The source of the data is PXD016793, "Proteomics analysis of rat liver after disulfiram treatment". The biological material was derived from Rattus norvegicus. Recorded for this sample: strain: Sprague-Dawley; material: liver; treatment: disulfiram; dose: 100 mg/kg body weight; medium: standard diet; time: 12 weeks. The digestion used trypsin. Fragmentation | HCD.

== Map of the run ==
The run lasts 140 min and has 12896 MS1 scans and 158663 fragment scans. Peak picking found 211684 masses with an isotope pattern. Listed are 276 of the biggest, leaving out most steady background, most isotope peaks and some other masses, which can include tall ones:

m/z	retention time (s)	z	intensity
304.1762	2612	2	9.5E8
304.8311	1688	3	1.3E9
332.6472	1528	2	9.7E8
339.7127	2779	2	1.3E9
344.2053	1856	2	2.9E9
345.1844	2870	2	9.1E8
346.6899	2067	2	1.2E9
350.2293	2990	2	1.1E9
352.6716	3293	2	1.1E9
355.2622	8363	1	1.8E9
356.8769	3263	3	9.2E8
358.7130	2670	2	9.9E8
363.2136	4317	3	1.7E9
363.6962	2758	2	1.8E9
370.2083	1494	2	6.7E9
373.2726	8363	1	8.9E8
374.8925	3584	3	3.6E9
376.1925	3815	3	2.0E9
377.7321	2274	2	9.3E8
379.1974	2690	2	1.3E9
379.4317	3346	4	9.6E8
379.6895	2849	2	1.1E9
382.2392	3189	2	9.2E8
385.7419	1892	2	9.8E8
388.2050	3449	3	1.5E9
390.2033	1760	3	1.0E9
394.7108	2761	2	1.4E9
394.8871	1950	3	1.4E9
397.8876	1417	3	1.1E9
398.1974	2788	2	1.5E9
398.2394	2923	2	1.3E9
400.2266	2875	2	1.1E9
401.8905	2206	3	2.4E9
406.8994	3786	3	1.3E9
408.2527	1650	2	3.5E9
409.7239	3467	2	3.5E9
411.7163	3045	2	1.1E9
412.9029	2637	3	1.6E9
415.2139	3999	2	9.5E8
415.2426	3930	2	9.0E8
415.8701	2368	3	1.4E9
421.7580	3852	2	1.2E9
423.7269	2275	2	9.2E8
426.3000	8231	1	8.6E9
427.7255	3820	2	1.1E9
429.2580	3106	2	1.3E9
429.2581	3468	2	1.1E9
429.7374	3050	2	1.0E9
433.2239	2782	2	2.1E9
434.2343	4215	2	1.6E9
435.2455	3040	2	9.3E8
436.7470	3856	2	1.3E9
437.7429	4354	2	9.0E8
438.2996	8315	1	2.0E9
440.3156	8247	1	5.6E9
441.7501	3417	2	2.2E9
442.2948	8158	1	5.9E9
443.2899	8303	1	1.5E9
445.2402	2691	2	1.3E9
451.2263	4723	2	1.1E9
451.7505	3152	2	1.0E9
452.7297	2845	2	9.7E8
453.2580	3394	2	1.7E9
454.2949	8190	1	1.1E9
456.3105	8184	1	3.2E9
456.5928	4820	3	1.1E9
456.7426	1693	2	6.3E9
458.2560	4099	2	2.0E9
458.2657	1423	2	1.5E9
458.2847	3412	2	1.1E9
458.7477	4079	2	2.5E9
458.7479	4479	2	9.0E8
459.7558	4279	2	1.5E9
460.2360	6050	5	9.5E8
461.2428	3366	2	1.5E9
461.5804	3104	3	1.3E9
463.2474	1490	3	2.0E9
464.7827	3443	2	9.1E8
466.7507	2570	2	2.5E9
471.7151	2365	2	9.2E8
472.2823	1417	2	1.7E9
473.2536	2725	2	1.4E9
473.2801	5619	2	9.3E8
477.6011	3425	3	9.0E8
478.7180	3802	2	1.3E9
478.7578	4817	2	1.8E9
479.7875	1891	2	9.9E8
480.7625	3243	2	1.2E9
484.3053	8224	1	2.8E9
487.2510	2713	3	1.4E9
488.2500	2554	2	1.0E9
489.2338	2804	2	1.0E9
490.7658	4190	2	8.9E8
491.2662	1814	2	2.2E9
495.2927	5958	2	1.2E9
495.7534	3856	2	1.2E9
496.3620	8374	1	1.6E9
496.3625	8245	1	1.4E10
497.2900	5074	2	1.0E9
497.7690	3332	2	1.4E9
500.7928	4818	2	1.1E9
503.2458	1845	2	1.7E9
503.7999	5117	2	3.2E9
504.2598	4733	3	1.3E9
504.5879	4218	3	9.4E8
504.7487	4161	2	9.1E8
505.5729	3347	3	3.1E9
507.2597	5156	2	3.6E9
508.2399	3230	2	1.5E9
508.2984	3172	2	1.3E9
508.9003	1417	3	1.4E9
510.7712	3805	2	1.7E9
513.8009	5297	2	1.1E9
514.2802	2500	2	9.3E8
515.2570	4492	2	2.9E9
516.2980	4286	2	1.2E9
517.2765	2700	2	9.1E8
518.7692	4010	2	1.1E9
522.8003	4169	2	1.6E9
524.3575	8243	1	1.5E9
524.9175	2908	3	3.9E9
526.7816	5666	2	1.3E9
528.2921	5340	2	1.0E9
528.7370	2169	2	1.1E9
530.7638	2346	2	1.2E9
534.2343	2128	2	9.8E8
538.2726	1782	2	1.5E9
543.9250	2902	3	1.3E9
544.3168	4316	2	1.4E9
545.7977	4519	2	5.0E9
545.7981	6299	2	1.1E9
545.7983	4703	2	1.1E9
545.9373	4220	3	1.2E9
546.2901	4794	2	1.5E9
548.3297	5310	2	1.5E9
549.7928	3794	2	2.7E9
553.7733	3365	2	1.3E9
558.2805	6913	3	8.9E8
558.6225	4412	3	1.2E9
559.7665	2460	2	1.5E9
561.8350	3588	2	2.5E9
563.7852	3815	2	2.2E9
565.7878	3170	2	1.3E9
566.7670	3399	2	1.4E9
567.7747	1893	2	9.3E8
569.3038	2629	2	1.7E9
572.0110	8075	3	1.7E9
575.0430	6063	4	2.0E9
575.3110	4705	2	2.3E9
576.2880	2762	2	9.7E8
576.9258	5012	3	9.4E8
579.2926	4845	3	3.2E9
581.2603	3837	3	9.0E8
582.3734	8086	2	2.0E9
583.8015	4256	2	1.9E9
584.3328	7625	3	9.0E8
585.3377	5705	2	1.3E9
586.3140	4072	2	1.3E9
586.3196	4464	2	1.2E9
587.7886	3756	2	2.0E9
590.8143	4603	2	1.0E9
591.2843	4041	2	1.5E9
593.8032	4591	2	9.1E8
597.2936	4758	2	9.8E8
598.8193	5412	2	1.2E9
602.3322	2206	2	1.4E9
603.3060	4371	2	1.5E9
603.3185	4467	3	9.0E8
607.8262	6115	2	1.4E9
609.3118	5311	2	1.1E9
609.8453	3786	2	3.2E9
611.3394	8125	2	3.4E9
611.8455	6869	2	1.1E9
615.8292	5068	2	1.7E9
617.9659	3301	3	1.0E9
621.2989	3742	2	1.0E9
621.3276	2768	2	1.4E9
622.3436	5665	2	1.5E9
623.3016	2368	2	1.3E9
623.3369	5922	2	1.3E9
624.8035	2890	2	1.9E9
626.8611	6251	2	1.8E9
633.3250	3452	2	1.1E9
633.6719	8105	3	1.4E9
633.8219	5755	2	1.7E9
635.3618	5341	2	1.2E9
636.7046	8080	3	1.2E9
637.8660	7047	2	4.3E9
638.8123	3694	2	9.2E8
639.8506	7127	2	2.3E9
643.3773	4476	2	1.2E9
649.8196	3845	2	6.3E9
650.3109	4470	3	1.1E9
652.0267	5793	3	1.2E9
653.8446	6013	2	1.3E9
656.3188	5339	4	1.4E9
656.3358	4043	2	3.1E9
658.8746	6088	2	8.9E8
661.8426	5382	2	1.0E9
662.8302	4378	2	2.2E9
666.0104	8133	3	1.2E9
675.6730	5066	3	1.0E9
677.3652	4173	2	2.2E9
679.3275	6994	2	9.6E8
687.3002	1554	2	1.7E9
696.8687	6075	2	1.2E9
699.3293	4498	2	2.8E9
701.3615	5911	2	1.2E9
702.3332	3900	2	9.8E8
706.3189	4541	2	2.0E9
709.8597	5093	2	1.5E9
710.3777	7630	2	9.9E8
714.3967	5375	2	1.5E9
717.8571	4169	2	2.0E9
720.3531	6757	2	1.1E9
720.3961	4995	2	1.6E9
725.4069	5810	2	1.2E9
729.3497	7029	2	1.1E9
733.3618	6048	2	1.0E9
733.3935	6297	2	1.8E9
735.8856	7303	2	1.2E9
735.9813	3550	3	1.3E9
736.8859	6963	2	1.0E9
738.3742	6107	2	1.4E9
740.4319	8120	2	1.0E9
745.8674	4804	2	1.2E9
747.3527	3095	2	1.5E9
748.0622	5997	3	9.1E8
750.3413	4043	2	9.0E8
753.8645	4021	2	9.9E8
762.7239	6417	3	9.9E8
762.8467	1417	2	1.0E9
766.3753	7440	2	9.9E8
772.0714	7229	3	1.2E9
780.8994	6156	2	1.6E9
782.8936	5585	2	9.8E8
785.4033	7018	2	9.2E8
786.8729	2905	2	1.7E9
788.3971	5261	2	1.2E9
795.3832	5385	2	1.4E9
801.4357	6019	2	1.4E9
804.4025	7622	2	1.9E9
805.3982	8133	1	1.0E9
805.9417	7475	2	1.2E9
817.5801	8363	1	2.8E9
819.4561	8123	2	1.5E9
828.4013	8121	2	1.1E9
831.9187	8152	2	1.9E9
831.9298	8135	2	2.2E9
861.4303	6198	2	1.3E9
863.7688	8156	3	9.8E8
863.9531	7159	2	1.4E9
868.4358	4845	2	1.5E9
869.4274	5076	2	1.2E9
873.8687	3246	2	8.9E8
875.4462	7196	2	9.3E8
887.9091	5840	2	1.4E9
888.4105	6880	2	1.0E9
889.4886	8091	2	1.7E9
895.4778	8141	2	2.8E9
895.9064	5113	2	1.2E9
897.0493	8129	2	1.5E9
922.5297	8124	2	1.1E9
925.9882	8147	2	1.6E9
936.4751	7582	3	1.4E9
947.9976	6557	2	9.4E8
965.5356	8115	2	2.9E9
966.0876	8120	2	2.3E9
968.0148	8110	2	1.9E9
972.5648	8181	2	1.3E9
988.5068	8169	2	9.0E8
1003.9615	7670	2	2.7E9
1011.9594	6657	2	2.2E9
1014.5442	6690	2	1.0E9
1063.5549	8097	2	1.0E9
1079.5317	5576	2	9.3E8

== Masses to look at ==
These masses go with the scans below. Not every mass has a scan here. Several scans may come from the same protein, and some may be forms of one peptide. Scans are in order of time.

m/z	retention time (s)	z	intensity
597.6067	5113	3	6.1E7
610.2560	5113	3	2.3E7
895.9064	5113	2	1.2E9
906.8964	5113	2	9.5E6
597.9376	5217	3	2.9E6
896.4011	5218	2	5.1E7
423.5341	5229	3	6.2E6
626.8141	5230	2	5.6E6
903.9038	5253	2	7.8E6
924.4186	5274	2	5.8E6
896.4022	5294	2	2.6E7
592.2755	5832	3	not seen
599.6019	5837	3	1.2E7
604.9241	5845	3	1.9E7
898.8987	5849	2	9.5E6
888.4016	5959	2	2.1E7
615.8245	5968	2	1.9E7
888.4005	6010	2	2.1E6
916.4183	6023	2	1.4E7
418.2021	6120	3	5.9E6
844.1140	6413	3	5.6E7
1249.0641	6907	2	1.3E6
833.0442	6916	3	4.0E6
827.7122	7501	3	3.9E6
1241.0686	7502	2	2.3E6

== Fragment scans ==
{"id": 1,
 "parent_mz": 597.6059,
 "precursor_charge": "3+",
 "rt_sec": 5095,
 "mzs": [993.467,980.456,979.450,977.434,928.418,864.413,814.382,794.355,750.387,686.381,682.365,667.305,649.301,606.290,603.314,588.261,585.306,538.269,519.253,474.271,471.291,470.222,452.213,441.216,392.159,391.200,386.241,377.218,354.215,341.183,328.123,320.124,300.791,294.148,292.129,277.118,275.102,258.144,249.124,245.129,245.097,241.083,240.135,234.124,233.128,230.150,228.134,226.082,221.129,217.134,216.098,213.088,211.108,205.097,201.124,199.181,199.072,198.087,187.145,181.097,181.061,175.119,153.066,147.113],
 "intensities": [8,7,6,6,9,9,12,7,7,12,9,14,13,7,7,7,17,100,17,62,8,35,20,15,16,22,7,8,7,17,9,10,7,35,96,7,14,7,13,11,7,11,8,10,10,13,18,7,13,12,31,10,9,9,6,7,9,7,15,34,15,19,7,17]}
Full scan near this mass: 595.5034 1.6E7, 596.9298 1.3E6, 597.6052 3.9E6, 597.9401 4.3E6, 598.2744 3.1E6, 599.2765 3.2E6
Ions assigned: y1 = 147.113; y2 = 294.148; y3 = 441.216; y4 = 538.269; y5 = 667.305; y6 = 814.382; y7 = 928.418; b2 = 292.129; b3 = 391.200; b4 = 519.253; b5 = 606.290; b8 = 977.434; y2-CH4SO = 230.150; y2-NH3 = 277.118; y3-CH4SO = 377.218; y4-CH4SO = 474.271; y5-CH4SO = 603.314; y5-H2O = 649.301; y6-CH4SO = 750.387; y8-CH4SO = 993.467; b2-NH3 = 275.102
Possible peptides:
  YQVQSQENFEPFM[Oxidation]K	99%
Source protein: Fatty acid-binding protein, liver (Fabp1, P02692)

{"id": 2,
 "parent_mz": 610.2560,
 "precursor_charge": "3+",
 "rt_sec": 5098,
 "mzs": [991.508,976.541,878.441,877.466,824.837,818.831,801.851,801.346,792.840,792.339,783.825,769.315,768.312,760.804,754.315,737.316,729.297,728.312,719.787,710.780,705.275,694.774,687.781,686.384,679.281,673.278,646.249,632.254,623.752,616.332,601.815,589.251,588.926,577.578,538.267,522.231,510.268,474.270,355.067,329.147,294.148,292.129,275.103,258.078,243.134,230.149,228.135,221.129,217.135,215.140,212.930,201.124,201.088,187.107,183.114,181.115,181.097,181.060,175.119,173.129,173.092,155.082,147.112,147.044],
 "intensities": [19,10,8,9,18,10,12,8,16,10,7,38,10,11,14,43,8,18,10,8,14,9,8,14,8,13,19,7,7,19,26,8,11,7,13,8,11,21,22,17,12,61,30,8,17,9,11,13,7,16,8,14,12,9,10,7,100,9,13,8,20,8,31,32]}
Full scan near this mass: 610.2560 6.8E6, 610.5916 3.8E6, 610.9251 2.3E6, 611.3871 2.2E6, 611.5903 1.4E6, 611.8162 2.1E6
Ions assigned: y1 = 147.112; y2 = 294.148; y4 = 538.267; y11²⁺ = 719.787; y12²⁺ = 769.315; b2 = 292.129; y2-CH4SO = 230.149; y4-CH4SO = 474.270; y11-CH4SO²⁺ = 687.781; y11-H2O²⁺ = 710.780; y12-CH4SO²⁺ = 737.316; y12-NH3²⁺ = 760.804; y13-NH3²⁺ = 824.837; b2-NH3 = 275.103; precursor-CH4SO³⁺ = 588.926
Possible peptides:
  YQVQSQENFEPFM[Oxidation]K, carrying a calcium ion in place of two protons (+37.947 Da) at an undetermined site	40%
Source protein: Fatty acid-binding protein, liver (Fabp1, P02692), if the peptide is right

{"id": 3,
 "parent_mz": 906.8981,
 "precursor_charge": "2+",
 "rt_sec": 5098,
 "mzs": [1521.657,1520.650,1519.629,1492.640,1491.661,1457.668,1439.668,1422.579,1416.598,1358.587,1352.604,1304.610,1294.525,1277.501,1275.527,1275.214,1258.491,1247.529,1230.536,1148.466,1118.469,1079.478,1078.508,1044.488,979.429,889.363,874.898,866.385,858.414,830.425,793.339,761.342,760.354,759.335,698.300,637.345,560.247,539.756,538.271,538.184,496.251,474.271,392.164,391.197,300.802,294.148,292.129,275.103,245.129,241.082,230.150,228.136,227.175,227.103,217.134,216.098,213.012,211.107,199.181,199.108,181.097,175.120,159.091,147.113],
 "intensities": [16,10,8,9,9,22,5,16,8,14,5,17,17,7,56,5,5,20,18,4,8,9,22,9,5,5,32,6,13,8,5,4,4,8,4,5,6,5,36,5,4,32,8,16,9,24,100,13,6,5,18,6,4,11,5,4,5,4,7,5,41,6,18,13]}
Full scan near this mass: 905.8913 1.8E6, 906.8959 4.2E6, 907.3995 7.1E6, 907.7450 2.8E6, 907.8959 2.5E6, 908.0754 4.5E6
Ions assigned: y1 = 147.113; y2 = 294.148; y4 = 538.271; y10 = 1294.525; y11 = 1422.579; y12 = 1521.657; y12²⁺ = 761.342; b2 = 292.129; b3 = 391.197; b10 = 1275.527; b12 = 1519.629; y2-CH4SO = 230.150; y4-CH4SO = 474.271; y10-CH4SO = 1230.536; y10-NH3 = 1277.501; y12-CH4SO = 1457.668; b2-NH3 = 275.103; b10-NH3 = 1258.491; a10 = 1247.529; precursor-CH4SO²⁺ = 874.898; int PFM[Oxidation] = 392.164
Possible peptides:
  YQVQSQENFEPFM[Oxidation]K with a sodium ion in place of a proton (+21.982 Da) (unlocalised)	40%
Source protein: Fatty acid-binding protein, liver (Fabp1, P02692), if the peptide is right

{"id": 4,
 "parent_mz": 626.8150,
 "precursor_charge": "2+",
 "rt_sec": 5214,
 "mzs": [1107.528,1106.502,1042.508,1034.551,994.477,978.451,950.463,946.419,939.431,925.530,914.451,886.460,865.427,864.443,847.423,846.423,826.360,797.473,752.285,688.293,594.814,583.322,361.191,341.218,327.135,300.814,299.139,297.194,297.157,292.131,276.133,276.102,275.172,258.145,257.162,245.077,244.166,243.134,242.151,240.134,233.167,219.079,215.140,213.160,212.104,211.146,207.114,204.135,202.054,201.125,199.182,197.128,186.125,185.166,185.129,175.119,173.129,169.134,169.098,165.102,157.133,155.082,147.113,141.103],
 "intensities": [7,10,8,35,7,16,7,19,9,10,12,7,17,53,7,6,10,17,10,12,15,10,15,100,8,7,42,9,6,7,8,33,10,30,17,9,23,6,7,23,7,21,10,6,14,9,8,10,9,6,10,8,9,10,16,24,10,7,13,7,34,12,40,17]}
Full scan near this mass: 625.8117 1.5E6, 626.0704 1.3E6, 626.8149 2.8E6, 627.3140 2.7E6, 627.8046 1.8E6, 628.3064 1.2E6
Ions assigned: y1 = 147.113; y2 = 275.172; y7 = 864.443; y9 = 1034.551; b2 = 219.079; b3 = 276.102; b7 = 752.285; b9 = 978.451; b10 = 1106.502; y2-H2O = 257.162; y2-NH3 = 258.145; y7-H2O = 846.423; y7-NH3 = 847.423; b2-CH4SO = 155.082; b3-CH4SO = 212.104; b7-CH4SO = 688.293; a9 = 950.463; precursor-CH4SO²⁺ = 594.814
Possible peptides:
  AM[Oxidation]GLPEDLIQK and a sodium ion in place of a proton (+21.982 Da), position not fixed by the fragments	90%
Source protein: Fatty acid-binding protein, liver (Fabp1, P02692)

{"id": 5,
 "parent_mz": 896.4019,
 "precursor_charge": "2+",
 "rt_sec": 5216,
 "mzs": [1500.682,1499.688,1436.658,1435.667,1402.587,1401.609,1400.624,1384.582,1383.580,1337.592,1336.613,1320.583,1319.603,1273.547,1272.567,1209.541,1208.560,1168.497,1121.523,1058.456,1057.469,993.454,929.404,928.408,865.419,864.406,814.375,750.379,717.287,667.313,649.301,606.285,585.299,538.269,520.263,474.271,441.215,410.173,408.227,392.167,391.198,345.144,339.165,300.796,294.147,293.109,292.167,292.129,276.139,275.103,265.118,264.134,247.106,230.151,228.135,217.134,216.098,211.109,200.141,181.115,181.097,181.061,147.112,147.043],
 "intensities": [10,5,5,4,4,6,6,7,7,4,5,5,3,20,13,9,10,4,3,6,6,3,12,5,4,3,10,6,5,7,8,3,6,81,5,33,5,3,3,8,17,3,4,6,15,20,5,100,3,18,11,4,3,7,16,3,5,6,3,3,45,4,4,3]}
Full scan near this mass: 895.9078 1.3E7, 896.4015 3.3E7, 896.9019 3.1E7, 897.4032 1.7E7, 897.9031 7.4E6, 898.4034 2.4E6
Against scan 1, this peptide measures about 0.99 Da heavier. Shared peaks include that scan's b3, b5, y1, y2, y3, y4, y5 and y6. Moved by the same mass: that scan's y7 to 929.404.
Ions assigned: y1 = 147.112; y2 = 294.147; y3 = 441.215; y4 = 538.269; y5 = 667.313; y6 = 814.375; y7 = 929.404; y8 = 1058.456; y10 = 1273.547; y11 = 1401.609; y12 = 1500.682; b2 = 292.129; b3 = 391.198; b5 = 606.285; y2-CH4SO = 230.151; y2-H2O = 276.139; y4-CH4SO = 474.271; y4-H2O = 520.263; y5-H2O = 649.301; y6-CH4SO = 750.379; y9-H2O = 1168.497; y10-CH4SO = 1209.541; y11-CH4SO = 1337.592; y11-H2O = 1383.580; y11-NH3 = 1384.582; b2-NH3 = 275.103; a2 = 264.134; int QV-CO = 200.141; int QS = 216.098; int QV = 228.135
Possible peptides:
  YQVQSQEN[Deamidated]FEPFM[Oxidation]K	85%
  YQVQSQ[Deamidated]ENFEPFM[Oxidation]K	10%
The site of the modification is ambiguous.
Source protein: Fatty acid-binding protein, liver (Fabp1, P02692)

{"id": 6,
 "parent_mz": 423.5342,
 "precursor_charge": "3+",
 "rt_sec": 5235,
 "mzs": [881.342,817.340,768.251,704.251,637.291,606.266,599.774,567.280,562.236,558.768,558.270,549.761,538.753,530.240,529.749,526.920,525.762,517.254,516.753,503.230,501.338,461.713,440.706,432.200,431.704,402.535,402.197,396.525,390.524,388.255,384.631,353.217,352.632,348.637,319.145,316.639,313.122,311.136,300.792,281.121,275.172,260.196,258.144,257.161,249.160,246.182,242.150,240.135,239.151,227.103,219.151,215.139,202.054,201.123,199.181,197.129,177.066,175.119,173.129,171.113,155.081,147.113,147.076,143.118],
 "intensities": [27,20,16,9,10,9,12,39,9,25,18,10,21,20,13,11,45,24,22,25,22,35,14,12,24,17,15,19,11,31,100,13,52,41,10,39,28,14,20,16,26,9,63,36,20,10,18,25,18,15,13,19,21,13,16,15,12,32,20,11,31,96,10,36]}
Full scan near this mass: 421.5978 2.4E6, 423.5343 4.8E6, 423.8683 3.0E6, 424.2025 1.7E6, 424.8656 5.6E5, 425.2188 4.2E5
Relative to scan 4, this peptide measures about 15.97 Da heavier. Recurring here: scan 4's y1 and y2. Moved by the same mass: scan 4's b7 to 768.251.
Ions assigned: y1 = 147.113; y2 = 275.172; y3 = 388.255; y4 = 501.338; y7²⁺ = 440.706; y9²⁺ = 525.762; b7 = 768.251; b8 = 881.342; y2-H2O = 257.161; y2-NH3 = 258.144; y7-H2O²⁺ = 431.704; y7-NH3²⁺ = 432.200; y9-H2O²⁺ = 516.753; y9-NH3²⁺ = 517.254; b2-CH4SO = 155.081; b7-CH4SO = 704.251; b8-CH4SO = 817.340
Possible peptides:
  AM[Oxidation]GLPEDLIQK with a calcium ion in place of two protons (+37.947 Da); the site is not settled	90%
Source protein: Fatty acid-binding protein, liver (Fabp1, P02692)

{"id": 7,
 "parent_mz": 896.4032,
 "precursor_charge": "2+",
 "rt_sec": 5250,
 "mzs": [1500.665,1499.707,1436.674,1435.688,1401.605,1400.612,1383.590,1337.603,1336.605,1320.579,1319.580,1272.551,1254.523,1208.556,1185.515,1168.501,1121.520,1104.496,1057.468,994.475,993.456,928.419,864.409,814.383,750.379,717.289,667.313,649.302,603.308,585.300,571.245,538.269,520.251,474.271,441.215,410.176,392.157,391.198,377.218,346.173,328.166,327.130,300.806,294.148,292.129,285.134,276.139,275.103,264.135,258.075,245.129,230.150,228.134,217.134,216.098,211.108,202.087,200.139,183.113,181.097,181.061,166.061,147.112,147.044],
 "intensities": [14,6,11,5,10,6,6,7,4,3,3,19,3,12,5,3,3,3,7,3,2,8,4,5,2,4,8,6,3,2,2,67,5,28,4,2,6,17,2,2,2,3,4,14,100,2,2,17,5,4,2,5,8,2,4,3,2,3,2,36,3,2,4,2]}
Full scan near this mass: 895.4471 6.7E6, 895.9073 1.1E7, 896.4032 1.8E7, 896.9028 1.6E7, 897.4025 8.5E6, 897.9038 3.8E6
Same precursor as scan 5. A modification may sit on another residue here, which would move the fragments between the two sites. The peaks in common include scan 5's y1, y2, y3, y4, y5, y6, y11 and y12.
Ions assigned: y1 = 147.112; y2 = 294.148; y3 = 441.215; y4 = 538.269; y5 = 667.313; y6 = 814.383; y7 = 928.419; y8 = 1057.468; y9 = 1185.515; y10 = 1272.551; y11 = 1401.605; y12 = 1500.665; b2 = 292.129; b3 = 391.198; b10 = 1254.523; y2-CH4SO = 230.150; y2-H2O = 276.139; y3-CH4SO = 377.218; y4-CH4SO = 474.271; y5-H2O = 649.302; y6-CH4SO = 750.379; y9-CH4SO = 1121.520; y9-NH3 = 1168.501; y10-CH4SO = 1208.556; y11-CH4SO = 1337.603; y11-H2O = 1383.590; y12-CH4SO = 1436.674; b2-NH3 = 275.103; a2 = 264.135; int QV-CO = 200.139; int SQ = 216.098; int PF-CO = 217.134; int QV = 228.134; int PF = 245.129
Possible peptides:
  YQVQ[Deamidated]SQENFEPFM[Oxidation]K	90%
  YQVQSQENFEPFM[Oxidation]K at M+1	5%
Deamidation and a 13C precursor both add about 1 Da.
Source protein: Fatty acid-binding protein, liver (Fabp1, P02692)

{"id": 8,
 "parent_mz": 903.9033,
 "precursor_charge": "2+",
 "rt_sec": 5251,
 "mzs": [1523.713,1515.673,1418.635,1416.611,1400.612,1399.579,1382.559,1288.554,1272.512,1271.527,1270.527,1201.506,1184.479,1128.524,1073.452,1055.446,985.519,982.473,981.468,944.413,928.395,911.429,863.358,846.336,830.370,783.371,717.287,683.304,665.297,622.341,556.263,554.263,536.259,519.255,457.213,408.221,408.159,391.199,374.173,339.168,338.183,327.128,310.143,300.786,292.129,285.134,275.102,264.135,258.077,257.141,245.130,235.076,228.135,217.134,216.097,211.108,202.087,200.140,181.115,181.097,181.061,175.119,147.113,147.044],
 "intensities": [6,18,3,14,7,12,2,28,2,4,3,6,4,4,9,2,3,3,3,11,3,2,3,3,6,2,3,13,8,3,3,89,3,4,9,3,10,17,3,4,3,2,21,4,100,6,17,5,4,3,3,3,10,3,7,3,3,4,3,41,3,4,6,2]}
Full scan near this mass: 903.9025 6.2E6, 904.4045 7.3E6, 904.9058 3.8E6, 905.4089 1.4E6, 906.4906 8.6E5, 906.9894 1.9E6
Relative to scan 1, this peptide measures about 16.00 Da heavier. The peaks in common include scan 1's b2, b3, b4 and y1. Shifted by that mass: scan 1's y2 to 310.143, y3 to 457.213, y4 to 554.263, y5 to 683.304, y6 to 830.370.
Ions assigned: y1 = 147.113; y2 = 310.143; y3 = 457.213; y4 = 554.263; y5 = 683.304; y6 = 830.370; y7 = 944.413; y8 = 1073.452; y9 = 1201.506; y10 = 1288.554; y11 = 1416.611; y12 = 1515.673; b2 = 292.129; b3 = 391.199; b4 = 519.255; y5-H2O = 665.297; y8-H2O = 1055.446; y9-NH3 = 1184.479; y10-H2O = 1270.527; y10-NH3 = 1271.527; y11-NH3 = 1399.579; b2-NH3 = 275.102; b3-NH3 = 374.173; a2 = 264.135; int QV-CO = 200.140; int QS = 216.097; int PF-CO = 217.134; int QV = 228.135; int PF = 245.130; int PFM[Dioxidation] = 408.159
Possible peptides:
  YQVQSQENFEPFM[Dioxidation]K	90%
Source protein: Fatty acid-binding protein, liver (Fabp1, P02692)

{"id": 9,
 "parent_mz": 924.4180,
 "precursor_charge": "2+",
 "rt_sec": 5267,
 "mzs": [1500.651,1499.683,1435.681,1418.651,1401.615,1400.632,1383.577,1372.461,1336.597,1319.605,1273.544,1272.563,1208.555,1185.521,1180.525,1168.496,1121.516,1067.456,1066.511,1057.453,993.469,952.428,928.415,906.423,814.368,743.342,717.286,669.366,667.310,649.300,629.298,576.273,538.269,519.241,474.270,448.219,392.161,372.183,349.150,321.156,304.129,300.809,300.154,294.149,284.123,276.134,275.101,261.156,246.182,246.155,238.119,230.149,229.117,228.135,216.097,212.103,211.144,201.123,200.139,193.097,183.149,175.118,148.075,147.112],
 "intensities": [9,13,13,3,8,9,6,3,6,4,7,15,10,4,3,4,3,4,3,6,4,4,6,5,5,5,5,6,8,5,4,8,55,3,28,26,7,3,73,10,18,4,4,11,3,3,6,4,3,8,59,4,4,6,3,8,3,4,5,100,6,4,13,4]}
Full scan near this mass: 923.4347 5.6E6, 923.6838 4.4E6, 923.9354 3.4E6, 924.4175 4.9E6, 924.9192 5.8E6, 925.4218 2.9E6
Compared with scan 1, the neutral mass is about 57.03 Da heavier. Shared peaks include scan 1's y1, y2, y4, y5, y6 and y7. Moved by the same mass: that scan's b2 to 349.150, b3 to 448.219, b4 to 576.273.
Ions assigned: y1 = 147.112; y2 = 294.149; y4 = 538.269; y5 = 667.310; y6 = 814.368; y7 = 928.415; y8 = 1057.453; y9 = 1185.521; y10 = 1272.563; y11 = 1400.632; y12 = 1499.683; b2 = 349.150; b3 = 448.219; b4 = 576.273; y2-CH4SO = 230.149; y4-CH4SO = 474.270; y5-H2O = 649.300; y8-CH4SO = 993.469; y9-NH3 = 1168.496; y10-CH4SO = 1208.555; y11-NH3 = 1383.577; y12-CH4SO = 1435.681; a1 = 193.097; a2 = 321.156; int QV-CO = 200.139; int QS = 216.097; int QV = 228.135; int PFM[Oxidation] = 392.161
Possible peptides:
  [Carbamidomethyl]-YQVQSQENFEPFM[Oxidation]K	75%
Source protein: Fatty acid-binding protein, liver (Fabp1, P02692), if the peptide is right

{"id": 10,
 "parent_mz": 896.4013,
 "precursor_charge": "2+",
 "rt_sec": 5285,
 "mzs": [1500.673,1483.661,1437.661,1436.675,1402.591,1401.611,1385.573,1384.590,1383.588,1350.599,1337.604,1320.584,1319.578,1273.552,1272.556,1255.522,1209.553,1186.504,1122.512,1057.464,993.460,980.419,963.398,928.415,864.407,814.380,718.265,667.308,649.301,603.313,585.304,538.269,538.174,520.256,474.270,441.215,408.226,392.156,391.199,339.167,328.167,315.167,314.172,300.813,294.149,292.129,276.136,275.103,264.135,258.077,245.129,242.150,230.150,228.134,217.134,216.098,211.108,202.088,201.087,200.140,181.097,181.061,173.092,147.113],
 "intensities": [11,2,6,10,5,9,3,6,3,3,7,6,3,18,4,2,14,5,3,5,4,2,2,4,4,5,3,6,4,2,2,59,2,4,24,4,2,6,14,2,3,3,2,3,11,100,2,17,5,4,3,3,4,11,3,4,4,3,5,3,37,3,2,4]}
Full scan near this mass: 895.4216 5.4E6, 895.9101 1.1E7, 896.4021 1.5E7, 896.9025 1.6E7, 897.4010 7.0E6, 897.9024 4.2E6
Same precursor as scan 5. A modification may sit on another residue here, which would move the fragments between the two sites. Shared peaks include scan 5's y2, y3, y4, y5, y6, y10, y11 and y12.
Ions assigned: y1 = 147.113; y2 = 294.149; y3 = 441.215; y4 = 538.269; y5 = 667.308; y6 = 814.380; y7 = 928.415; y8 = 1057.464; y9 = 1186.504; y10 = 1273.552; y11 = 1401.611; y12 = 1500.673; b2 = 292.129; b3 = 391.199; y2-CH4SO = 230.150; y2-H2O = 276.136; y4-CH4SO = 474.270; y4-H2O = 520.256; y5-CH4SO = 603.313; y5-H2O = 649.301; y9-CH4SO = 1122.512; y10-H2O = 1255.522; y11-CH4SO = 1337.604; y11-H2O = 1383.588; y11-NH3 = 1384.590; y12-CH4SO = 1436.675; y12-NH3 = 1483.661; b2-NH3 = 275.103; a2 = 264.135; int QV-CO = 200.140; int QS = 216.098; int PF-CO = 217.134; int QV = 228.134; int PF = 245.129; int VQS = 315.167
Possible peptides:
  YQVQSQ[Deamidated]ENFEPFM[Oxidation]K	98%
Source protein: Fatty acid-binding protein, liver (Fabp1, P02692)

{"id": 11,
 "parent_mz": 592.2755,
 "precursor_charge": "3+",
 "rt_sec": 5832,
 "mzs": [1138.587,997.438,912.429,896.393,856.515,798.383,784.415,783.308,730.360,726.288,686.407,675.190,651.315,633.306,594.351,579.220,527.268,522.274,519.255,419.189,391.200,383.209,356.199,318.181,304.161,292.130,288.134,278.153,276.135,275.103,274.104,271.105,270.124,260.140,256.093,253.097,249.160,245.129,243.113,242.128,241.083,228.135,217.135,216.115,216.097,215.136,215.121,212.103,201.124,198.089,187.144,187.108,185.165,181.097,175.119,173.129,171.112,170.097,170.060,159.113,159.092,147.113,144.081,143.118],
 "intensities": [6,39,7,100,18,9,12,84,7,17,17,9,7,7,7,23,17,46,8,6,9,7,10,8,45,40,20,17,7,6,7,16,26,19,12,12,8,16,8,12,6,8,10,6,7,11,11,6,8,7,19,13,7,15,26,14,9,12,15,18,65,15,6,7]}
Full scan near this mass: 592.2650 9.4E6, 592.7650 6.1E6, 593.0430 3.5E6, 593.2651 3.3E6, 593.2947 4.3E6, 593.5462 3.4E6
Relative to scan 1, this peptide measures about 15.99 Da lighter. Recurring here: that scan's b2, b3, b4 and y1. Moved by the same mass: scan 1's y2 to 278.153, y4 to 522.274, y5 to 651.315, y6 to 798.383, y7 to 912.429.
Ions assigned: y1 = 147.113; y2 = 278.153; y4 = 522.274; y5 = 651.315; y6 = 798.383; y7 = 912.429; b2 = 292.130; b3 = 391.200; b4 = 519.255; y5-H2O = 633.306; b2-NH3 = 275.103
Possible peptides:
  YQVQSQENFEPFMK	99%
Source protein: Fatty acid-binding protein, liver (Fabp1, P02692)
Likely co-fragmented peptide: WTLGFC[Carbamidomethyl]DER, charge 2, m/z 592.26; its peaks: y1 = 175.119; b2 = 288.134; y2 = 304.161; y3 = 419.189; y4 = 579.220; y5 = 726.288; y6 = 783.308; y7 = 896.393; y8 = 997.438

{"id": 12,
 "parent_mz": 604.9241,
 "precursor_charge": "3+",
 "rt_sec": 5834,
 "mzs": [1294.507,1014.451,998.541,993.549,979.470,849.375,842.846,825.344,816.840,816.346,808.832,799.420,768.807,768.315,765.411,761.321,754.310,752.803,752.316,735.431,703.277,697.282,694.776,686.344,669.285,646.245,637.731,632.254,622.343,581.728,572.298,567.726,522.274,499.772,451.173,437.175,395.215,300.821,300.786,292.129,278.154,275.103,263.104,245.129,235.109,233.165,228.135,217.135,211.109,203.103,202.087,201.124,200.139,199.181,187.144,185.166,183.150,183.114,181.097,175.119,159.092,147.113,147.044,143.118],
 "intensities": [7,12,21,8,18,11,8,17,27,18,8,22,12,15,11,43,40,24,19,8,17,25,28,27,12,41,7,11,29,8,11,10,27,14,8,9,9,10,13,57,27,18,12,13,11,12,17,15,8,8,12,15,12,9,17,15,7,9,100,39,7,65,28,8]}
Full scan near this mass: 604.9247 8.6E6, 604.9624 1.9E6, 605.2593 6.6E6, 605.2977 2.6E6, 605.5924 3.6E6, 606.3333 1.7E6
Ions assigned: y1 = 147.113; y2 = 278.154; y4 = 522.274; y10 = 1294.507; y12²⁺ = 761.321; y13²⁺ = 825.344; b2 = 292.129; y11-NH3²⁺ = 703.277; y12-H2O²⁺ = 752.316; y12-NH3²⁺ = 752.803; y13-H2O²⁺ = 816.346; y13-NH3²⁺ = 816.840; b2-NH3 = 275.103
Possible peptides:
  YQVQSQENFEPFMK, carrying a calcium ion in place of two protons (+37.947 Da) at an undetermined site	40%
Source protein: Fatty acid-binding protein, liver (Fabp1, P02692), if the peptide is right

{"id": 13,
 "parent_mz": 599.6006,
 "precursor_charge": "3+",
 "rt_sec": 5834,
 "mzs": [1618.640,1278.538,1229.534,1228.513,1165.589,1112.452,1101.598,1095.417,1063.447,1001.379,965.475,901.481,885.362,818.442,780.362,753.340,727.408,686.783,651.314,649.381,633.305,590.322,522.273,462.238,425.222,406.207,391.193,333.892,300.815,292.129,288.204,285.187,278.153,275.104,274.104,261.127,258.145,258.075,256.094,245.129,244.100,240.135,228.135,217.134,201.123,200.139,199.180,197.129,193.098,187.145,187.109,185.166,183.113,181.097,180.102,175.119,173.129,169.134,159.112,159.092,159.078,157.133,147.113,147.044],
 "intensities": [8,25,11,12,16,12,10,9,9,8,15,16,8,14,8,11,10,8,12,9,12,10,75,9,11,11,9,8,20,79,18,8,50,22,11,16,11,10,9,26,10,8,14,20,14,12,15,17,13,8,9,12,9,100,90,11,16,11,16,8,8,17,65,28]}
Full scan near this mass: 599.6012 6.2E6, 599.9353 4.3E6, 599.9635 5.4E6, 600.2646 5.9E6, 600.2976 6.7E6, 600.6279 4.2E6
Against scan 11, this peptide measures about 21.98 Da heavier. Recurring here: scan 11's b2, b3, y1, y2, y4 and y5.
Ions assigned: y1 = 147.113; y2 = 278.153; y3 = 425.222; y4 = 522.273; y5 = 651.314; y8 = 1063.447; y10 = 1278.538; y12²⁺ = 753.340; b2 = 292.129; b3 = 391.193; b7 = 885.362; y2-NH3 = 261.127; y5-H2O = 633.305; y6-H2O = 780.362; b2-NH3 = 275.104
Possible peptides:
  YQVQSQENFEPFMK + a sodium ion in place of a proton (+21.982 Da) (site open)	90%
Source protein: Fatty acid-binding protein, liver (Fabp1, P02692)

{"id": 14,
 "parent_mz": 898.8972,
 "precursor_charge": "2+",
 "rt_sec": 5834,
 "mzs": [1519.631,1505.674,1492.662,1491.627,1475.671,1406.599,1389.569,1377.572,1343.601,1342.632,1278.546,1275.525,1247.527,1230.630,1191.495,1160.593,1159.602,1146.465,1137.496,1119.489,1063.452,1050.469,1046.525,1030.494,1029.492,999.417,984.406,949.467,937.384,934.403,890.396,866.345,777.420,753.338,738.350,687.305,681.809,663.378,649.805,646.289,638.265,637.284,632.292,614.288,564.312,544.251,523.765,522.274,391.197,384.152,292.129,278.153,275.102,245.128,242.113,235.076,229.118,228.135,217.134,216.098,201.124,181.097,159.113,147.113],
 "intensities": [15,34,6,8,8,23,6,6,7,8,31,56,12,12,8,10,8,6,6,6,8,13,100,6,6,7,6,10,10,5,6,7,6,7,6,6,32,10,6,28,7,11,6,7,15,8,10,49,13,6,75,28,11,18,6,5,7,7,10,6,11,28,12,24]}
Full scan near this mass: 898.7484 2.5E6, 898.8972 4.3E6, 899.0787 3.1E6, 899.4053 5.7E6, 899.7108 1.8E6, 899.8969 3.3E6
Same neutral mass as scan 13, at another charge and at about the same time. Recurring here: that scan's b2, b3, y1, y2, y4, y8, y10 and y12²⁺.
Ions assigned: y1 = 147.113; y2 = 278.153; y4 = 522.274; y8 = 1063.452; y10 = 1278.546; y11 = 1406.599; y12 = 1505.674; y12²⁺ = 753.338; b2 = 292.129; b3 = 391.197; b8 = 999.417; b10 = 1275.525; b12 = 1519.631; y11-NH3 = 1389.569; b2-NH3 = 275.102; a10 = 1247.527; int QS = 216.098; int PF-CO = 217.134; int QV = 228.135; int PF = 245.128
Possible peptides:
  YQVQSQENFEPFMK, carrying a sodium ion in place of a proton (+21.982 Da) at an undetermined site	90%
Source protein: Fatty acid-binding protein, liver (Fabp1, P02692)

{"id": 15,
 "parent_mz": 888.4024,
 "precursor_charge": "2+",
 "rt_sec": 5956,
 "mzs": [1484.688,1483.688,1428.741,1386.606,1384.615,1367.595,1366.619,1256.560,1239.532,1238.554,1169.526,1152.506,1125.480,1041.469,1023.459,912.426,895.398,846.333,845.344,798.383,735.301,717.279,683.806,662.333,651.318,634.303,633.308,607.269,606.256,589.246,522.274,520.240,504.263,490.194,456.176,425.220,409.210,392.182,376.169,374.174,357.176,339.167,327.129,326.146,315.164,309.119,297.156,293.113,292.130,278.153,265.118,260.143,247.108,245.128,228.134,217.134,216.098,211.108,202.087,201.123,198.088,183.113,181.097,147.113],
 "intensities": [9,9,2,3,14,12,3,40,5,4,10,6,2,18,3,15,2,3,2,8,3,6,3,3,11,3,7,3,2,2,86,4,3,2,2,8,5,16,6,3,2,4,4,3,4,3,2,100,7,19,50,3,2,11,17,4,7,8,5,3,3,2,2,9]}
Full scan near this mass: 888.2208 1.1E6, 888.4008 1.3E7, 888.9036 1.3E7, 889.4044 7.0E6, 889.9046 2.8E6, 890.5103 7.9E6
Against scan 11, the neutral mass is about 0.99 Da heavier. Shared peaks include scan 11's y1, y2, y4, y5, y6 and y7. Shifted by that mass: that scan's b2 to 293.113, b3 to 392.182, b4 to 520.240.
Ions assigned: y1 = 147.113; y2 = 278.153; y3 = 425.220; y4 = 522.274; y5 = 651.318; y6 = 798.383; y7 = 912.426; y8 = 1041.469; y9 = 1169.526; y10 = 1256.560; y11 = 1384.615; y12 = 1483.688; b2 = 293.113; b3 = 392.182; b4 = 520.240; b5 = 607.269; b9 = 1125.480; y2-H2O = 260.143; y4-H2O = 504.263; y5-H2O = 633.308; y7-NH3 = 895.398; y8-H2O = 1023.459; y9-NH3 = 1152.506; y10-H2O = 1238.554; y10-NH3 = 1239.532; y11-H2O = 1366.619; y11-NH3 = 1367.595; y11-H2O²⁺ = 683.806; b3-H2O = 374.174; a2 = 265.118; int QS-H2O = 198.088; int QS = 216.098; int PF-CO = 217.134; int VQ = 228.134; int PF = 245.128; int VQS-H2O = 297.156; int VQS = 315.164; int Q[Deamidated]VQ = 357.176; int PFM = 376.169; y12 isotope = 1484.688
Possible peptides:
  YQ[Deamidated]VQSQENFEPFMK	98%
Source protein: Fatty acid-binding protein, liver (Fabp1, P02692)

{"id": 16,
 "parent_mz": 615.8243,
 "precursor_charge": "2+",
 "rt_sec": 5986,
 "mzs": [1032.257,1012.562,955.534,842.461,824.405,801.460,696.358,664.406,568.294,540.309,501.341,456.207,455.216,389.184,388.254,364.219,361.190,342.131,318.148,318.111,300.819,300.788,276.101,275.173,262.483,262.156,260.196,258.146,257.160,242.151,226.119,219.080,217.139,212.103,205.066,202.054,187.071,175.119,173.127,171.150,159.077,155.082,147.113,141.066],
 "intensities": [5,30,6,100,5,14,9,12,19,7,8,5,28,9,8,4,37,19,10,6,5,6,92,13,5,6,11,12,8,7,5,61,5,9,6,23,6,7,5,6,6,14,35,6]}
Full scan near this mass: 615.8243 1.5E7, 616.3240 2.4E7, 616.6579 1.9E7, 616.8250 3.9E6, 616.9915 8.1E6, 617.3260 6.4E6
Against scan 4, this peptide measures about 21.98 Da lighter. Shared peaks include scan 4's b2, b3, y1 and y2. Moved by the same mass: that scan's y7 to 842.461, y9 to 1012.562.
Ions assigned: y1 = 147.113; y2 = 275.173; y3 = 388.254; y4 = 501.341; y7 = 842.461; y8 = 955.534; y9 = 1012.562; b2 = 219.080; b3 = 276.101; b4 = 389.184; y2-H2O = 257.160; y2-NH3 = 258.146; b2-CH4SO = 155.082; b3-CH4SO = 212.103; a4 = 361.190; int M[Oxidation]G = 205.066; int IQ = 242.151; int M[Oxidation]GL = 318.148; int PED = 342.131; int LPED = 455.216; int PEDLI = 568.294; int PEDLIQ = 696.358
Possible peptides:
  AM[Oxidation]GLPEDLIQK	99%
Source protein: Fatty acid-binding protein, liver (Fabp1, P02692)

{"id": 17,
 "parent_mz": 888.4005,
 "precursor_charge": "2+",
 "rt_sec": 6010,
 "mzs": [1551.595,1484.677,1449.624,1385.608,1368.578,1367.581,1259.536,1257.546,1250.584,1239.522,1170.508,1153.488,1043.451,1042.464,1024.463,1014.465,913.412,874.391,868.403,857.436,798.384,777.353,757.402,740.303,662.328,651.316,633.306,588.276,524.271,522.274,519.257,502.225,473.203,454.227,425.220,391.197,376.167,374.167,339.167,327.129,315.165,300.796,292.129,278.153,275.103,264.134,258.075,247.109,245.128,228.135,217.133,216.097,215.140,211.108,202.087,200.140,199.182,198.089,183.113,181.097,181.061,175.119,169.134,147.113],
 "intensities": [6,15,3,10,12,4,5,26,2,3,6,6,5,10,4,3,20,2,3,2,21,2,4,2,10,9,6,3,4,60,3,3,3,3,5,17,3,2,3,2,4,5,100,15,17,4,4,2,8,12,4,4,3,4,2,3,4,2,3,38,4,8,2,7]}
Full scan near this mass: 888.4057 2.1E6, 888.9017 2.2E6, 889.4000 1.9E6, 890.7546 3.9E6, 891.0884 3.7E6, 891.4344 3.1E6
The same precursor as scan 15. A modification may sit on another residue here, which would move the fragments between the two sites. Shared peaks include scan 15's y1, y2, y3, y4, y5 and y6.
Ions assigned: y1 = 147.113; y2 = 278.153; y3 = 425.220; y4 = 522.274; y5 = 651.316; y6 = 798.384; y7 = 913.412; y8 = 1042.464; y9 = 1170.508; y10 = 1257.546; y11 = 1385.608; y12 = 1484.677; b2 = 292.129; b3 = 391.197; b4 = 519.257; y5-H2O = 633.306; y9-NH3 = 1153.488; y11-H2O = 1367.581; y11-NH3 = 1368.578; b2-NH3 = 275.103; b3-NH3 = 374.167; b4-NH3 = 502.225; b5-H2O = 588.276; a2 = 264.134; int QS-H2O = 198.089; int QV-CO = 200.140; int QS = 216.097; int PF-CO = 217.133; int QV = 228.135; int PF = 245.128; int VQS = 315.165; int PFM = 376.167
Possible peptides:
  YQVQSQEN[Deamidated]FEPFMK	99%
Source protein: Fatty acid-binding protein, liver (Fabp1, P02692)

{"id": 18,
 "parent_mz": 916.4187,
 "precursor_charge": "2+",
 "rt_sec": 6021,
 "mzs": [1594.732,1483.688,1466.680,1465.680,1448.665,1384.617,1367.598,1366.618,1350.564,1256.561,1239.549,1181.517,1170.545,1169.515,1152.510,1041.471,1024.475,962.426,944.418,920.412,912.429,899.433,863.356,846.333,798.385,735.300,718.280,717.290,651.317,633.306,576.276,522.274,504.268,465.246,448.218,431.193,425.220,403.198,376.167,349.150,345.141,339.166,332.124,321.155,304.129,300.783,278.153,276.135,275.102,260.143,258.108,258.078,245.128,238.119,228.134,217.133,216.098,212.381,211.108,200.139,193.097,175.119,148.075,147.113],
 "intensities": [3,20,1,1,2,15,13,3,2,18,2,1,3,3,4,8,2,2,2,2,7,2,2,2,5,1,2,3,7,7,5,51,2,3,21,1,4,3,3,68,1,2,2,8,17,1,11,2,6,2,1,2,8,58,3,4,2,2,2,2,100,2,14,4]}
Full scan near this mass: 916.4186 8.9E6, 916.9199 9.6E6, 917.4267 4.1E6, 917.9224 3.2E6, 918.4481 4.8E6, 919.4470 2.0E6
Relative to scan 11, the neutral mass is about 57.02 Da heavier. Recurring here: that scan's y1, y2, y4, y5, y6 and y7. Moved by the same mass: scan 11's b2 to 349.150, b3 to 448.218, b4 to 576.276.
Ions assigned: y1 = 147.113; y2 = 278.153; y3 = 425.220; y4 = 522.274; y5 = 651.317; y6 = 798.385; y7 = 912.429; y8 = 1041.471; y10 = 1256.561; y11 = 1384.617; y12 = 1483.688; b2 = 349.150; b3 = 448.218; b4 = 576.276; b7 = 920.412; b9 = 1181.517; y2-H2O = 260.143; y5-H2O = 633.306; y9-NH3 = 1152.510; y11-H2O = 1366.618; y11-NH3 = 1367.598; y12-H2O = 1465.680; y13-NH3 = 1594.732; b2-NH3 = 332.124; b3-NH3 = 431.193; a1 = 193.097; a2 = 321.155; int QV-CO = 200.139; int QS = 216.098; int PF-CO = 217.133; int QV = 228.134; int PF = 245.128; int QE = 258.108; int SQE = 345.141; int PFM = 376.167; y12-H2O isotope = 1466.680
Possible peptides:
  [Carbamidomethyl]-YQVQSQENFEPFMK	65%
Source protein: Fatty acid-binding protein, liver (Fabp1, P02692), if the peptide is right

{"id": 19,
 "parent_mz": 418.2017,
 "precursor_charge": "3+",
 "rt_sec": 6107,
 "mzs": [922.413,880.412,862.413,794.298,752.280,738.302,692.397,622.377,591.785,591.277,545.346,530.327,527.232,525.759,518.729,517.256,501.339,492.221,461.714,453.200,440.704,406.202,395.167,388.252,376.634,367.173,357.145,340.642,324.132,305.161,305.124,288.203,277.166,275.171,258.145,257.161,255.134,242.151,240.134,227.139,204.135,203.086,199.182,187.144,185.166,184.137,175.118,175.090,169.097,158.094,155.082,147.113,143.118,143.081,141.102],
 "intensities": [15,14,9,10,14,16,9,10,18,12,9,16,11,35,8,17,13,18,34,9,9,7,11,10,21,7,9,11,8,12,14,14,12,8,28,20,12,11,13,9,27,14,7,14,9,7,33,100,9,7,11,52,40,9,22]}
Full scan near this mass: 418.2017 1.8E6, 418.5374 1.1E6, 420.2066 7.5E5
Compared with scan 6, this peptide measures about 16.00 Da lighter. Recurring here: scan 6's y1, y2, y3, y4, y7²⁺ and y9²⁺.
Ions assigned: y1 = 147.113; y2 = 275.171; y3 = 388.252; y4 = 501.339; y7 = 880.412; y7²⁺ = 440.704; y9²⁺ = 525.759; y10²⁺ = 591.277; b2 = 203.086; y2-H2O = 257.161; y2-NH3 = 258.145; y7-H2O = 862.413; y9-NH3²⁺ = 517.256; a2 = 175.090
Possible peptides:
  AMGLPEDLIQK, carrying a calcium ion in place of two protons (+37.947 Da) at an undetermined site	90%
Source protein: Fatty acid-binding protein, liver (Fabp1, P02692)

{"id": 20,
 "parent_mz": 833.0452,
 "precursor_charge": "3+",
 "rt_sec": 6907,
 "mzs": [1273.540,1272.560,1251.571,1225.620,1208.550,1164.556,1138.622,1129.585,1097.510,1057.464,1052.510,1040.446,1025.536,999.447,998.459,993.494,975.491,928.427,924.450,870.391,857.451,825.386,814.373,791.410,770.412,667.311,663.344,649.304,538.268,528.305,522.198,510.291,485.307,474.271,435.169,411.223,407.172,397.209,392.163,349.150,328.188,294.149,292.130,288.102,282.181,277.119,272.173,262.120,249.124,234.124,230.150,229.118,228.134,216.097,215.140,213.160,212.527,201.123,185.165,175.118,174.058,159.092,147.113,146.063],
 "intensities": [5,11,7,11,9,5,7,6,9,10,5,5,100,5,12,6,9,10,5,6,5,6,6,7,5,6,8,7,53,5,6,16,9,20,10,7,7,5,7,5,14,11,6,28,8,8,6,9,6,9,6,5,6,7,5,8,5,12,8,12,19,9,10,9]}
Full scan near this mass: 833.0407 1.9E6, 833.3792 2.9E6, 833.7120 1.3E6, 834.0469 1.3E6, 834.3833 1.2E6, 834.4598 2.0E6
Relative to scan 1, this peptide measures about 706.32 Da heavier. Shared peaks include that scan's y1, y2, y4, y5, y6 and y7. Shifted by that mass: scan 1's b3 to 1097.510 (b9 here).
Ions assigned: y1 = 147.113; y2 = 294.149; y4 = 538.268; y5 = 667.311; y6 = 814.373; y7 = 928.427; y8 = 1057.464; y10 = 1272.560; b1 = 174.058; b2 = 288.102; b3 = 435.169; b4 = 522.198; b7 = 870.391; b9 = 1097.510; y2-CH4SO = 230.150; y2-NH3 = 277.119; y4-CH4SO = 474.271; y5-H2O = 649.304; y8-NH3 = 1040.446; b10-NH3 = 1208.550; a1 = 146.063; a3 = 407.172; int FSG = 292.130; int NFS = 349.150; int PFM[Oxidation] = 392.163
Possible peptides:
  [Acetyl]-MNFSGKYQVQSQENFEPFM[Oxidation]K	99%
Source protein: Fatty acid-binding protein, liver (Fabp1, P02692)

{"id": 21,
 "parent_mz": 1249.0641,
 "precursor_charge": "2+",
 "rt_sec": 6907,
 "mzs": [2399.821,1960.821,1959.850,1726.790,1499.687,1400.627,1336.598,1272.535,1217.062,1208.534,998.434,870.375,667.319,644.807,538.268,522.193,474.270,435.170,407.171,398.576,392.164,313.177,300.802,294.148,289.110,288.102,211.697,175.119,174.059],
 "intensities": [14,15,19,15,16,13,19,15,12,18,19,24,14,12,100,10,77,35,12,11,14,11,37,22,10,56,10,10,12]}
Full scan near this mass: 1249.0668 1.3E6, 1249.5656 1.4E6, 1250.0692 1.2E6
The same neutral mass as scan 20, at another charge and at about the same time. Shared peaks include that scan's b2, b3, b4, b7, y2, y4, y5 and y10.
Ions assigned: y2 = 294.148; y4 = 538.268; y5 = 667.319; y10 = 1272.535; y11 = 1400.627; y12 = 1499.687; b1 = 174.059; b2 = 288.102; b3 = 435.170; b4 = 522.193; b7 = 870.375; b8 = 998.434; b16 = 1959.850; y4-CH4SO = 474.270; b10-NH3 = 1208.534; a3 = 407.171; precursor-CH4SO²⁺ = 1217.062; int PFM[Oxidation] = 392.164
Possible peptides:
  [Acetyl]-MNFSGKYQVQSQENFEPFM[Oxidation]K	99%
Source protein: Fatty acid-binding protein, liver (Fabp1, P02692)

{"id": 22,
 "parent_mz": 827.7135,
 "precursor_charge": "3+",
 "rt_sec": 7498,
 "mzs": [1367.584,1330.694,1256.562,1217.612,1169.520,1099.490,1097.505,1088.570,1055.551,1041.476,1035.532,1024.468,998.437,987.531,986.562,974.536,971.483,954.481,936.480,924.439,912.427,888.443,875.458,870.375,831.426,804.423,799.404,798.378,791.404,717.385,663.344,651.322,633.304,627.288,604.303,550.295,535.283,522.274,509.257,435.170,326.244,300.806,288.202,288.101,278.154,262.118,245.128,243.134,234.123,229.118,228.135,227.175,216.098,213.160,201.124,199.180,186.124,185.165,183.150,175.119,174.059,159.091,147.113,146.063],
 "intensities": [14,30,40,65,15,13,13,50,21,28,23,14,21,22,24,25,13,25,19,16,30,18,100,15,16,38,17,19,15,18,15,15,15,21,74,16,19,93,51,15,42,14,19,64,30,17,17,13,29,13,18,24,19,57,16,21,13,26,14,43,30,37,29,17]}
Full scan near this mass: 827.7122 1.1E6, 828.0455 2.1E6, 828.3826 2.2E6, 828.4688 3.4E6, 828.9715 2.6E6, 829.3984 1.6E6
Against scan 21, this peptide measures about 15.99 Da lighter. Recurring here: that scan's b1, b2, b3, b7 and b8. Moved by the same mass: scan 21's y2 to 278.154, y4 to 522.274, y5 to 651.322, y10 to 1256.562.
Ions assigned: y1 = 147.113; y2 = 278.154; y4 = 522.274; y5 = 651.322; y6 = 798.378; y7 = 912.427; y8 = 1041.476; y9 = 1169.520; y10 = 1256.562; b1 = 174.059; b2 = 288.101; b3 = 435.170; b7 = 870.375; b8 = 998.437; b9 = 1097.505; y5-H2O = 633.304; y11-NH3 = 1367.584; a1 = 146.063
Possible peptides:
  [Acetyl]-MNFSGKYQVQSQENFEPFMK	99%
Source protein: Fatty acid-binding protein, liver (Fabp1, P02692)

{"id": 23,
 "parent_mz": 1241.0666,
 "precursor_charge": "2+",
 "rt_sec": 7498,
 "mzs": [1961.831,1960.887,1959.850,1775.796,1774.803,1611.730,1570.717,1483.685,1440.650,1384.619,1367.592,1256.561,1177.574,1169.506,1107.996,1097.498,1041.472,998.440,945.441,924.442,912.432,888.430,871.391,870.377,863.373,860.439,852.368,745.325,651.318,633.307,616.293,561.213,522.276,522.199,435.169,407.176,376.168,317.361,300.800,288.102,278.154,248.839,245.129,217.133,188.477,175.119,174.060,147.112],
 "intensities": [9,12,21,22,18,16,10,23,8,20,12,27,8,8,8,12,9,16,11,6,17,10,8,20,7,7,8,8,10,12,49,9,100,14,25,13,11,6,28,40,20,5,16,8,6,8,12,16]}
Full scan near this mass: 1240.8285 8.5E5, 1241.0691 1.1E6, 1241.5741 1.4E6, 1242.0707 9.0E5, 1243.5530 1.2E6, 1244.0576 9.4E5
Same neutral mass as scan 22, at another charge and at about the same time. Recurring here: that scan's b9, y1, y2, y4, y5, y7, y8 and y10.
Ions assigned: y1 = 147.112; y2 = 278.154; y4 = 522.276; y5 = 651.318; y7 = 912.432; y8 = 1041.472; y10 = 1256.561; y11 = 1384.619; y12 = 1483.685; y13 = 1611.730; y14 = 1774.803; b1 = 174.060; b2 = 288.102; b3 = 435.169; b4 = 522.199; b7 = 870.377; b8 = 998.440; b9 = 1097.498; b12 = 1440.650; b16 = 1959.850; y5-H2O = 633.307; y11-NH3 = 1367.592; b5-H2O = 561.213; b7-H2O = 852.368; a3 = 407.176; int PF-CO = 217.133; int PF = 245.129; int PFM = 376.168; y14 isotope = 1775.796
Possible peptides:
  [Acetyl]-MNFSGKYQVQSQENFEPFMK	99%
Source protein: Fatty acid-binding protein, liver (Fabp1, P02692)

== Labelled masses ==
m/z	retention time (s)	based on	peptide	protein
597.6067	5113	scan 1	YQVQSQENFEPFM[Oxidation]K	Fabp1
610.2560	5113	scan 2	YQVQSQENFEPFM[Oxidation]K plus a calcium ion in place of two protons (+37.947 Da), site not determined (only a guess)	Fabp1, if the peptide is right
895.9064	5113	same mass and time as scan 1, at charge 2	YQVQSQENFEPFM[Oxidation]K	Fabp1
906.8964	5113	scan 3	YQVQSQENFEPFM[Oxidation]K and a sodium ion in place of a proton (+21.982 Da), position not fixed by the fragments (only a guess)	Fabp1, if the peptide is right
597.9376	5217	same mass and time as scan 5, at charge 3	YQVQSQEN[Deamidated]FEPFM[Oxidation]K (site uncertain)	Fabp1
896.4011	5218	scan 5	YQVQSQEN[Deamidated]FEPFM[Oxidation]K (site uncertain)	Fabp1
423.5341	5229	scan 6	AM[Oxidation]GLPEDLIQK with a calcium ion in place of two protons (+37.947 Da) (unlocalised)	Fabp1
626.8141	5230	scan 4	AM[Oxidation]GLPEDLIQK, carrying a sodium ion in place of a proton (+21.982 Da) at an undetermined site	Fabp1
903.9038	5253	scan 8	YQVQSQENFEPFM[Dioxidation]K	Fabp1
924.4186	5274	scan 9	[Carbamidomethyl]-YQVQSQENFEPFM[Oxidation]K (uncertain)	Fabp1, if the peptide is right
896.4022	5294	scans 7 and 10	YQVQSQ[Deamidated]ENFEPFM[Oxidation]K	Fabp1
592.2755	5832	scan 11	YQVQSQENFEPFMK	Fabp1
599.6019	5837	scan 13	YQVQSQENFEPFMK, carrying a sodium ion in place of a proton (+21.982 Da) at an undetermined site	Fabp1
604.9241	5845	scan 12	YQVQSQENFEPFMK plus a calcium ion in place of two protons (+37.947 Da), site not determined (only a guess)	Fabp1, if the peptide is right
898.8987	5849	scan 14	YQVQSQENFEPFMK + a sodium ion in place of a proton (+21.982 Da) (site open)	Fabp1
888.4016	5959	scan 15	YQ[Deamidated]VQSQENFEPFMK	Fabp1
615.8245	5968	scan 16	AM[Oxidation]GLPEDLIQK	Fabp1
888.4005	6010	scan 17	YQVQSQEN[Deamidated]FEPFMK	Fabp1
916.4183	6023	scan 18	[Carbamidomethyl]-YQVQSQENFEPFMK (uncertain)	Fabp1, if the peptide is right
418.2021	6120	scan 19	AMGLPEDLIQK with a calcium ion in place of two protons (+37.947 Da) (unlocalised)	Fabp1
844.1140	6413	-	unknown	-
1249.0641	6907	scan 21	[Acetyl]-MNFSGKYQVQSQENFEPFM[Oxidation]K	Fabp1
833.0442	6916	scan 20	[Acetyl]-MNFSGKYQVQSQENFEPFM[Oxidation]K	Fabp1
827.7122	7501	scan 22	[Acetyl]-MNFSGKYQVQSQENFEPFMK	Fabp1
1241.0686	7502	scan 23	[Acetyl]-MNFSGKYQVQSQENFEPFMK	Fabp1

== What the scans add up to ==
- Scans 1, 4, 5, 6, 7, 8, 10, 11, 13, 14, 15, 16, 17, 19, 20, 21, 22 and 23: 3 peptides of Fatty acid-binding protein, liver (Fabp1, P02692). These scans cover residues 1-31 of its 127 residues. Scans 2, 3, 9, 12 and 18 may belong here too.